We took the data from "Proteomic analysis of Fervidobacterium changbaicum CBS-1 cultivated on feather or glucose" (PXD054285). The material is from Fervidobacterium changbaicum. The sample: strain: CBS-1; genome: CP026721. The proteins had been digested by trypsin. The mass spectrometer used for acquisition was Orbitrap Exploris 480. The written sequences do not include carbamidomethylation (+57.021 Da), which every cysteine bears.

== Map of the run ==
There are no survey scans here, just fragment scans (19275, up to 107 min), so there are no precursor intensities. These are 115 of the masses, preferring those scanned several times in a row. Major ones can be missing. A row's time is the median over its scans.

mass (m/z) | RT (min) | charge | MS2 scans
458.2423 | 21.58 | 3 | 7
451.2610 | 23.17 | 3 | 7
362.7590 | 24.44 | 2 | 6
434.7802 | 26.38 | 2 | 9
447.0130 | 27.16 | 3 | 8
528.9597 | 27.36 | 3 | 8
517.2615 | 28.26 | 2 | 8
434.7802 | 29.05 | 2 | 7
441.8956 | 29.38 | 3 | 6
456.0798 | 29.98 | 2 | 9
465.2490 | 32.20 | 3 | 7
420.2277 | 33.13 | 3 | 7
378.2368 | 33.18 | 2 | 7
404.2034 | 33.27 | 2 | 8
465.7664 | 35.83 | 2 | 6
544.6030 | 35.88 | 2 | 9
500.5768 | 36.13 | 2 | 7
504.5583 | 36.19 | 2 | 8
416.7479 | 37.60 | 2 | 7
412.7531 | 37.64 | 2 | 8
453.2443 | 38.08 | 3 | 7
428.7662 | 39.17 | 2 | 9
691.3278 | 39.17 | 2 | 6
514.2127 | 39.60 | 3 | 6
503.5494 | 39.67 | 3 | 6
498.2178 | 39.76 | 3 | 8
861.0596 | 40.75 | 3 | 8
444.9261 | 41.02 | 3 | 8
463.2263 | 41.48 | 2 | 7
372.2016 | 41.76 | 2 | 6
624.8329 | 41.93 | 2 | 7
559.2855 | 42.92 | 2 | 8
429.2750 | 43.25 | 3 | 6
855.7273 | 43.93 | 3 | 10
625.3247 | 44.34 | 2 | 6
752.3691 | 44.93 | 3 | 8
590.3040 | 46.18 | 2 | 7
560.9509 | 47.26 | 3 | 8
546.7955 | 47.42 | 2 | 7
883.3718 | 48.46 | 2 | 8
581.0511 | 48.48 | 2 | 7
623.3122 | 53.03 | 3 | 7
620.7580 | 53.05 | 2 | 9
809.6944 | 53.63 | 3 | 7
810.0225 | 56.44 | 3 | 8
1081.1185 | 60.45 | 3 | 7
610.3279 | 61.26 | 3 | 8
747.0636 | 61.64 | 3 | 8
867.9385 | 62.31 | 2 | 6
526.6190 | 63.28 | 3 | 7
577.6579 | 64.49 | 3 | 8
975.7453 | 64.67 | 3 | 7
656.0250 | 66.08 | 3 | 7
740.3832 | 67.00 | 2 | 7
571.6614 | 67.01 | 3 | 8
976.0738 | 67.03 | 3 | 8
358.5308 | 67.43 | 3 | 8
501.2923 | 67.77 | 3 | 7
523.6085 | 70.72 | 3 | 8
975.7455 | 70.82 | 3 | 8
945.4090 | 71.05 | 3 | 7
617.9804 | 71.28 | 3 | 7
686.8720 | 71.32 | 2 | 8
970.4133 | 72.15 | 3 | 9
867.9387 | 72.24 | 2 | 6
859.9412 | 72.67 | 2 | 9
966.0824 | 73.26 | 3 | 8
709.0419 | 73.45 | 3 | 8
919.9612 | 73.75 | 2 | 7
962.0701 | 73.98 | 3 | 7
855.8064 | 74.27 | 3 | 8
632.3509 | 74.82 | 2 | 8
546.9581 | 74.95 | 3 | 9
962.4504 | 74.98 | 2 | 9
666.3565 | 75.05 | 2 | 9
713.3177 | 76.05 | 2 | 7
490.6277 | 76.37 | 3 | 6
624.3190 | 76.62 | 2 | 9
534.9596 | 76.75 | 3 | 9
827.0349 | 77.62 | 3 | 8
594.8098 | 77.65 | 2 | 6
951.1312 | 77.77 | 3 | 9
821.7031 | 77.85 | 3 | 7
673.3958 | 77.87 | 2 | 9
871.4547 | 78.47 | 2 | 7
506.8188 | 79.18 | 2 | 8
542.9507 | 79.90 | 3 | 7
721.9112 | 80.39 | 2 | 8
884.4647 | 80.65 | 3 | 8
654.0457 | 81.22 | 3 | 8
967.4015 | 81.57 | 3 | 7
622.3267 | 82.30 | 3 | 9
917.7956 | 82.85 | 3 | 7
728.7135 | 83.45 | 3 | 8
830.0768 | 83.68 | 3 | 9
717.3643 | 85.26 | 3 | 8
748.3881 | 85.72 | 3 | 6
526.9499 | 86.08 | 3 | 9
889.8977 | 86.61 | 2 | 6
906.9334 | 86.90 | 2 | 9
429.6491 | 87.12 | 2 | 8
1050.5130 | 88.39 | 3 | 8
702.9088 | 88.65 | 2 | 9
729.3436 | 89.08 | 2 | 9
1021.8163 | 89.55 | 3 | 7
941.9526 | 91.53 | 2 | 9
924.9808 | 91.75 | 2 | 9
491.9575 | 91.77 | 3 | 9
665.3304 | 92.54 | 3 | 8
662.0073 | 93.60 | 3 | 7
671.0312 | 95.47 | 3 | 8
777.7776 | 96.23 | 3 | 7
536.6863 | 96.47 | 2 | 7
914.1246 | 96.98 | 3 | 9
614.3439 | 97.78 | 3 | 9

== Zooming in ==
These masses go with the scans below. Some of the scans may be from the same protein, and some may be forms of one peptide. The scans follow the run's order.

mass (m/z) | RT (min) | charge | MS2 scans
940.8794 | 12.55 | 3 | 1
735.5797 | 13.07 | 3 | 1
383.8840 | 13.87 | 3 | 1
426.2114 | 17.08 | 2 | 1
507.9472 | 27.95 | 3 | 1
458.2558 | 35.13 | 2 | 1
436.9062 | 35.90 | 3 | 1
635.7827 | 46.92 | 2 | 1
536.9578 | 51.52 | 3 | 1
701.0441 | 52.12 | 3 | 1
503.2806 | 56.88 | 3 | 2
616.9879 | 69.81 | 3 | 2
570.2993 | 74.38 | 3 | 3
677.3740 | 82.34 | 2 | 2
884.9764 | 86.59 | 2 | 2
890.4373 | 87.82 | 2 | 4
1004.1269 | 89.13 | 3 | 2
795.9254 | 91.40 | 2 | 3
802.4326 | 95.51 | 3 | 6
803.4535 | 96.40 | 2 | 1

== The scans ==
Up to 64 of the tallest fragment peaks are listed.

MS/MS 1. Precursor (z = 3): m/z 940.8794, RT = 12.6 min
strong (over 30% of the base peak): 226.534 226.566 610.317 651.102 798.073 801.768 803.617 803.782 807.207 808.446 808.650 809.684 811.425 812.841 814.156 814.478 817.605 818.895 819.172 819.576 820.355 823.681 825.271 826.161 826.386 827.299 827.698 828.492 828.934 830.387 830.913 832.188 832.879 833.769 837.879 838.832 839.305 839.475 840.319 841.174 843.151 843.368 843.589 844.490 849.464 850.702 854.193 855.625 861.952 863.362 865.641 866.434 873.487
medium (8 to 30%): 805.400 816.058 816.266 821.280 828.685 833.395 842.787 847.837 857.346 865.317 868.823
Suggested sequence: none found

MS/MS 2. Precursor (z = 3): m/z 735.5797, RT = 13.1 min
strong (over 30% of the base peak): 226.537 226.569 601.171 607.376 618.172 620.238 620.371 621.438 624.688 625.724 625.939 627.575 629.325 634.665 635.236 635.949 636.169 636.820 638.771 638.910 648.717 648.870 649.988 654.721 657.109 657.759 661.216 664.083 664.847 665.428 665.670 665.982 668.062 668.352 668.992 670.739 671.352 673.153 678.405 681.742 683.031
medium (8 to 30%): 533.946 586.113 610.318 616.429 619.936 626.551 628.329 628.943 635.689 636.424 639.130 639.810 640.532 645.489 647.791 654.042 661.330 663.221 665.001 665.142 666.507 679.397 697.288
Suggested sequence: none found

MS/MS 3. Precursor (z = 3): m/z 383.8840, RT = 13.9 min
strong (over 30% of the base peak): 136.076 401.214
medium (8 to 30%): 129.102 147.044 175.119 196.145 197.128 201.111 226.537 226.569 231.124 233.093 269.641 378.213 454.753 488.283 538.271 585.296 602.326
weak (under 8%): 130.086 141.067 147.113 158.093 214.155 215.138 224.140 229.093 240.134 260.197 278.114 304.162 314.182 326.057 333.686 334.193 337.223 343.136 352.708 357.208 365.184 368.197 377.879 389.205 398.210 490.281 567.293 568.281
Suggested sequence: QLLEKHPER - 99%
Identified fragments: 175.119 [y1], 304.162 [y2], 401.214 [y3], 201.111 [y3^2+], 538.271 [y4], 269.641 [y4^2+], 333.686 [y5^2+], 398.210 [y6^2+], 454.753 [y7^2+], 158.093 [y1-NH3], 389.205 [y6-H2O^2+], 224.140 [b2-H2O], 337.223 [b3-H2O], 214.155 [a2], 377.879 [parent-H2O^3+], 378.213 [parent-NH3^3+]

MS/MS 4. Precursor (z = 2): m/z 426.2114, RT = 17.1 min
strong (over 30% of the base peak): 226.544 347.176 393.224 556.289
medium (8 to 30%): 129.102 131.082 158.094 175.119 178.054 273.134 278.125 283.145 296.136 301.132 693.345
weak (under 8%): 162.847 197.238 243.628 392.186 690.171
Suggested sequence: SAHYFAR - 98%
Identified fragments: 175.119 [y1], 393.224 [y3], 556.289 [y4], 693.345 [y5], 347.176 [y5^2+], 296.136 [b3], 158.094 [y1-NH3], 278.125 [b3-H2O], 131.082 [a2]

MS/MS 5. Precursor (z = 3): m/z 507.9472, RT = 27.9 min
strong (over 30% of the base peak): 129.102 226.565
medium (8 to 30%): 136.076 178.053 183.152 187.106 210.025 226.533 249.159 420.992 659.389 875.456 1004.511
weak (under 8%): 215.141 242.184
Suggested sequence: LKLYESEGIEKGR - 90%
Identified fragments: 659.389 [y6], 875.456 [y8], 1004.511 [y9], 242.184 [b2], 136.076 [immonium Y]

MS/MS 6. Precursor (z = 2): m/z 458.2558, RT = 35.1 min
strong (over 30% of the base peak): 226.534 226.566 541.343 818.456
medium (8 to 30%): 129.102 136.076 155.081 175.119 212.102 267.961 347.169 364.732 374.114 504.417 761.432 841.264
Suggested sequence: PGGYPGVIR - 99%
Identified fragments: 175.119 [y1], 541.343 [y5], 761.432 [y7], 818.456 [y8], 155.081 [b2], 212.102 [b3], 136.076 [immonium Y]

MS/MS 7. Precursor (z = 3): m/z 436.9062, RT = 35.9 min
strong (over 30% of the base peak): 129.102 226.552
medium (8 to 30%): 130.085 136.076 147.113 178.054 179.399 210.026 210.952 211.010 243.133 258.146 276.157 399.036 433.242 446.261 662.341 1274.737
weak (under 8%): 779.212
Suggested sequence: LKLYESEGIEK - 90%
Identified fragments: 147.113 [y1], 276.157 [y2], 446.261 [y4], 662.341 [y6], 129.102 [y1-H2O], 130.085 [y1-NH3], 258.146 [y2-H2O], 136.076 [immonium Y]

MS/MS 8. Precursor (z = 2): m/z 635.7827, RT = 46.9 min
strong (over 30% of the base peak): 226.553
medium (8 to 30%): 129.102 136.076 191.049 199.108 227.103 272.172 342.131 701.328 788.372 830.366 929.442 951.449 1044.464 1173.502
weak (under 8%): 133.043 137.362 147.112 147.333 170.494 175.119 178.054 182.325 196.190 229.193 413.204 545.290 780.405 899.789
Suggested sequence: no reliable match

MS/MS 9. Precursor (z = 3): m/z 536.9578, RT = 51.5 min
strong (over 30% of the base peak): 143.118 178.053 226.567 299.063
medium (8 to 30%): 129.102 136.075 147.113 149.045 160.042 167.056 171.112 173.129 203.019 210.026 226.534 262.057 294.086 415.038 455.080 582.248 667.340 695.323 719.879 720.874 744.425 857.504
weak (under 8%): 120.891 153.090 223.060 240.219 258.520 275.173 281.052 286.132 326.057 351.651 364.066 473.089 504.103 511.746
Suggested sequence: AVSIEDHIIINEGAK - 90%
Identified fragments: 147.113 [y1], 275.173 [y3], 744.425 [y7], 857.504 [y8], 719.879 [y13^2+], 171.112 [b2], 129.102 [y1-H2O], 143.118 [a2]

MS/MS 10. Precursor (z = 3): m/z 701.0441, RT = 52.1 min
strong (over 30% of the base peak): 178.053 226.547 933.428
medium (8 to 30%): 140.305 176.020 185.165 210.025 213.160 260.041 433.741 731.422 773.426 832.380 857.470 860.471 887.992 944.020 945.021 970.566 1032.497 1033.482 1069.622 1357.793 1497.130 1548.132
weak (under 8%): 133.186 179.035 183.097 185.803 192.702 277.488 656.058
Suggested sequence: KVITTAEGGLVVTNDDEIAR - 90%
Identified fragments: 832.380 [y7], 933.428 [y8], 1032.497 [y9], 857.470 [b9], 970.566 [b10], 1069.622 [b11]

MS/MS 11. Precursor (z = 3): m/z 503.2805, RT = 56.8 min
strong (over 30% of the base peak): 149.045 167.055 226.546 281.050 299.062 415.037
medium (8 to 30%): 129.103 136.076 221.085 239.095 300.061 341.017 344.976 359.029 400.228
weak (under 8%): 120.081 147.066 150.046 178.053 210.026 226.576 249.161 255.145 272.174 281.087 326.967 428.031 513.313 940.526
Suggested sequence: LYYKVDVNLGAPR - 90%
Identified fragments: 272.174 [y2], 400.228 [y4], 513.313 [y5], 940.526 [y9], 255.145 [y2-NH3], 249.161 [a2], 136.076 [immonium Y]

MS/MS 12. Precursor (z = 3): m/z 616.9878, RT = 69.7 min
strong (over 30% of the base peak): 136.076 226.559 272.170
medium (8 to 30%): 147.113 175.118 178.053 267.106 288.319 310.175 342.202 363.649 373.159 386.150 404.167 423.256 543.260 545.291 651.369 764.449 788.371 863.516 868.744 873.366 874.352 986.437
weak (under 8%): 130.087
Suggested sequence: EHHPQDEIVLLDLYK - 99%
Identified fragments: 147.113 [y1], 310.175 [y2], 423.256 [y3], 651.369 [y5], 764.449 [y6], 863.516 [y7], 267.106 [b2], 404.167 [b3], 873.366 [b7], 986.437 [b8], 543.260 [b9^2+], 130.087 [y1-NH3], 386.150 [b3-H2O], 363.649 [b6-H2O^2+], 342.202 [internal-EIV], 136.076 [immonium Y]

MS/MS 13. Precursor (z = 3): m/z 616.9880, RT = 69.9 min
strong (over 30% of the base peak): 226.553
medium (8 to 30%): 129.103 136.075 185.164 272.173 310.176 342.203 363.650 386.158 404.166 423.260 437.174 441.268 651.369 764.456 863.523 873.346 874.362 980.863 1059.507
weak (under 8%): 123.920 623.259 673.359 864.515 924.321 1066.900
Same precursor as scan 12 and at about the same time. Shared peaks include that scan's b3, b7, y2, y3, y5, y6 and y7.
Suggested sequence: EHHPQDEIVLLDLYK - 99%
Identified fragments: 310.176 [y2], 423.260 [y3], 651.369 [y5], 764.456 [y6], 863.523 [y7], 404.166 [b3], 873.346 [b7], 437.174 [b7^2+], 129.103 [y1-H2O], 386.158 [b3-H2O], 363.650 [b6-H2O^2+], 342.203 [internal-EIV], 441.268 [internal-VLLD], 136.075 [immonium Y]

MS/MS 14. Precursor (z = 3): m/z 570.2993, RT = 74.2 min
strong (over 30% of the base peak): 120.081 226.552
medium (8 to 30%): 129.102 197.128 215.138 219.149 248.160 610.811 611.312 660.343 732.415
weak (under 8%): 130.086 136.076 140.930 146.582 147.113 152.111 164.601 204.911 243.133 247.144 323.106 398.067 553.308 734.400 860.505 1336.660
Suggested sequence: ELFVDNMKIELETK - 99%
Identified fragments: 147.113 [y1], 248.160 [y2], 732.415 [y6], 860.505 [y7], 553.308 [y9^2+], 610.811 [y10^2+], 660.343 [y11^2+], 243.133 [b2], 129.102 [y1-H2O], 130.086 [y1-NH3], 215.138 [a2], 219.149 [internal-FV-CO], 247.144 [internal-FV], 120.081 [immonium F], 611.312 [y10^2+ 13C]

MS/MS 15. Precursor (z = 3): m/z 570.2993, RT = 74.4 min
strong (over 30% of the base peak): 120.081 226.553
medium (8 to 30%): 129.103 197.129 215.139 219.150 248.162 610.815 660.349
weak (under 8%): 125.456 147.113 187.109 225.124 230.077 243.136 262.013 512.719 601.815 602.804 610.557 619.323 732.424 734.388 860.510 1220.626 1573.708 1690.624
The same precursor as scan 14 and at about the same time. Shared peaks include scan 14's b2, y1, y2, y6, y7, y10^2+ and y11^2+.
Suggested sequence: ELFVDNMKIELETK - 99%
Identified fragments: 147.113 [y1], 248.162 [y2], 619.323 [y5], 732.424 [y6], 860.510 [y7], 1220.626 [y10], 610.815 [y10^2+], 660.349 [y11^2+], 243.136 [b2], 129.103 [y1-H2O], 601.815 [y10-H2O^2+], 225.124 [b2-H2O], 215.139 [a2], 230.077 [internal-DN], 120.081 [immonium F]

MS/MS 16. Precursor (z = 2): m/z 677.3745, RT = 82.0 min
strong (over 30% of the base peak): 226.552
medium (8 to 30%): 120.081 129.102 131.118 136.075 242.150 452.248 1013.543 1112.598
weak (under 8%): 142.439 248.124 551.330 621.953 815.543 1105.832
Suggested sequence: IQVDAYIVASFK - 90%
Identified fragments: 452.248 [y4], 1013.543 [y9], 1112.598 [y10], 242.150 [b2], 129.102 [y1-H2O], 120.081 [immonium F], 136.075 [immonium Y]

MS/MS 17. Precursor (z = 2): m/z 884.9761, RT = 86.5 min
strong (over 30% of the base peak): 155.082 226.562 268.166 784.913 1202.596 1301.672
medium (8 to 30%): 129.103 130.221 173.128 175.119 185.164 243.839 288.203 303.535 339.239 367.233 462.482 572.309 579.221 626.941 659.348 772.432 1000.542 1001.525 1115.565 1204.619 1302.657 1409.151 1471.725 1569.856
Suggested sequence: SIPGLVSDDLINQELR - 99%
Identified fragments: 175.119 [y1], 288.203 [y2], 659.348 [y5], 772.432 [y6], 1000.542 [y8], 1115.565 [y9], 1202.596 [y10], 1301.672 [y11], 784.913 [y14^2+], 173.128 [a2], 155.082 [internal-PG], 268.166 [internal-IPG], 367.233 [internal-PGLV]

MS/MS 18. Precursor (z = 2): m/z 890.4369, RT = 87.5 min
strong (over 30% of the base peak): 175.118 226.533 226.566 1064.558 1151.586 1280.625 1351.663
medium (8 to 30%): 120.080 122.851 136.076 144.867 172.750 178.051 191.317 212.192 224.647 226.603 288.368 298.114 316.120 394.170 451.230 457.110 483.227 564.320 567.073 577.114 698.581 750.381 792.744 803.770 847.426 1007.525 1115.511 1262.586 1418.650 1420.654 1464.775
Suggested sequence: NGGSLAESGSVAWIFER - 99%
Identified fragments: 175.118 [y1], 451.230 [y3], 564.320 [y4], 750.381 [y5], 1007.525 [y8], 1064.558 [y9], 1151.586 [y10], 1280.625 [y11], 1351.663 [y12], 1464.775 [y13], 316.120 [b4], 298.114 [b4-H2O], 483.227 [b6-NH3], 120.080 [immonium F]

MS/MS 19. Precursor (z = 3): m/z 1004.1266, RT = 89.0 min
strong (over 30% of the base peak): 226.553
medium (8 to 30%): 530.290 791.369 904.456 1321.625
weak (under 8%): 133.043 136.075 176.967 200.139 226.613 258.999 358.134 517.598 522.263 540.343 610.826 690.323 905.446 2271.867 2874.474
Suggested sequence: NNESLVIEEECVLCGTCVLTCPQSAK - 60%; or anything else - 40%
Identified fragments: 530.290 [y5], 690.323 [y6], 791.369 [y7], 904.456 [y8], 1321.625 [y12], 358.134 [b3], 200.139 [y2-H2O], 133.043 [immonium C(cam)]

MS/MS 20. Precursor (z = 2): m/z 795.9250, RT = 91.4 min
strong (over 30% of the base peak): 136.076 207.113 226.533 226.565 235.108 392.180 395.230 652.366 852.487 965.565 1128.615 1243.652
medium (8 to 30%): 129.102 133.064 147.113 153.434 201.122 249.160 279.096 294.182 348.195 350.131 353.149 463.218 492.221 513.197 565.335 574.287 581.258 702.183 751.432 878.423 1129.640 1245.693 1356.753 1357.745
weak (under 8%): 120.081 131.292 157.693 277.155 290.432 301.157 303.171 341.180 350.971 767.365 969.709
Suggested sequence: AYIDYITVSGITFK - 99%
Identified fragments: 147.113 [y1], 294.182 [y2], 395.230 [y3], 565.335 [y5], 652.366 [y6], 751.432 [y7], 852.487 [y8], 965.565 [y9], 1128.615 [y10], 1243.652 [y11], 1356.753 [y12], 235.108 [b2], 348.195 [b3], 463.218 [b4], 129.102 [y1-H2O], 277.155 [y2-NH3], 207.113 [a2], 201.122 [internal-TV], 279.096 [internal-DY], 392.180 [internal-YID], 120.081 [immonium F], 136.076 [immonium Y], 1357.745 [y12 13C]

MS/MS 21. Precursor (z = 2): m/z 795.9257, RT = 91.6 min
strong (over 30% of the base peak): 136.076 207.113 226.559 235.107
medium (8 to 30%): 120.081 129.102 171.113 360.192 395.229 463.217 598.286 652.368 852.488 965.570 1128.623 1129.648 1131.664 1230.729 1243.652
Same precursor as scan 20 and at about the same time. Recurring here: that scan's b2, b4, y3, y6, y8, y9, y10 and y11.
Suggested sequence: AYIDYITVSGITFK - 99%
Identified fragments: 395.229 [y3], 652.368 [y6], 852.488 [y8], 965.570 [y9], 1128.623 [y10], 1243.652 [y11], 235.107 [b2], 463.217 [b4], 129.102 [y1-H2O], 207.113 [a2], 171.113 [internal-GI], 120.081 [immonium F], 136.076 [immonium Y]

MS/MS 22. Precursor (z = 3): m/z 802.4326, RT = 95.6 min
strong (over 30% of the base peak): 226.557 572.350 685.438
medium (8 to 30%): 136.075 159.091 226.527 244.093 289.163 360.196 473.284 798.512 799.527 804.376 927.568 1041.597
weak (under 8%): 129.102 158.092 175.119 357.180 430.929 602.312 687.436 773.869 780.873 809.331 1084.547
Suggested sequence: AKELWTAGTGSYVNELIVIAGGR - 90%
Identified fragments: 175.119 [y1], 289.163 [y3], 360.196 [y4], 473.284 [y5], 572.350 [y6], 685.438 [y7], 798.512 [y8], 927.568 [y9], 1041.597 [y10], 804.376 [b15^2+], 158.092 [y1-NH3], 1084.547 [b11-H2O], 244.093 [internal-NE], 136.075 [immonium Y], 159.091 [immonium W]

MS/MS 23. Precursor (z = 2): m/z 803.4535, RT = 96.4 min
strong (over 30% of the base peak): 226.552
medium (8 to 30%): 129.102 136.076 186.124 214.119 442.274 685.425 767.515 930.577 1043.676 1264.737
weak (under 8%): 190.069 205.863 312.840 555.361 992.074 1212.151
Suggested sequence: NVEGYIYIVLPVRA - 90%
Identified fragments: 442.274 [y4], 555.361 [y5], 767.515 [y7], 930.577 [y8], 214.119 [b2], 186.124 [a2], 136.076 [immonium Y]

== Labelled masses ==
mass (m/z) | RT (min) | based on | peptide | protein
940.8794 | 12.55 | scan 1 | no label | -
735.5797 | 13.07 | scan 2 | no label | -
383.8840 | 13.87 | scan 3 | QLLEKHPER | -
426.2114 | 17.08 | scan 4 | SAHYFAR | metK
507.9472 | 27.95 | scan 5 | LKLYESEGIEKGR | Carbohydrate ABC transporter substrate-binding protein (A0ABX5QPJ0)
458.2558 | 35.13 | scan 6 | PGGYPGVIR | -
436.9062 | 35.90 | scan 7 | LKLYESEGIEK | Carbohydrate ABC transporter substrate-binding protein (A0ABX5QPJ0)
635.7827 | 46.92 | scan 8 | no label | -
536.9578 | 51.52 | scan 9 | AVSIEDHIIINEGAK | -
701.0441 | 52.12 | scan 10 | KVITTAEGGLVVTNDDEIAR | -
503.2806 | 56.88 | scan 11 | LYYKVDVNLGAPR | -
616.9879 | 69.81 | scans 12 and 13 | EHHPQDEIVLLDLYK | -
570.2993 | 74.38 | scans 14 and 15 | ELFVDNMKIELETK | -
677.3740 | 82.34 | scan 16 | IQVDAYIVASFK | -
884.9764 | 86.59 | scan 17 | SIPGLVSDDLINQELR | Carbohydrate ABC transporter substrate-binding protein (A0ABX5QPJ0)
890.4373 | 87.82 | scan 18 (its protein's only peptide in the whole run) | NGGSLAESGSVAWIFER | Probable transcriptional regulatory protein CBS1_04450 (A0ABX5QRP6) (rests on one peptide)
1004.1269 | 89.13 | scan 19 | NNESLVIEEECVLCGTCVLTCPQSAK (uncertain) | -
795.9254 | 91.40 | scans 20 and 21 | AYIDYITVSGITFK | -
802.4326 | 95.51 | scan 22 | AKELWTAGTGSYVNELIVIAGGR | -
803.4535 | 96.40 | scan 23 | NVEGYIYIVLPVRA | -

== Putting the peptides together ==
- Scans 5, 7 and 17: 3 peptides of Carbohydrate ABC transporter substrate-binding protein (CBS1_00525, A0ABX5QPJ0). These scans cover residues 225-240 and 336-348 of its 462 residues.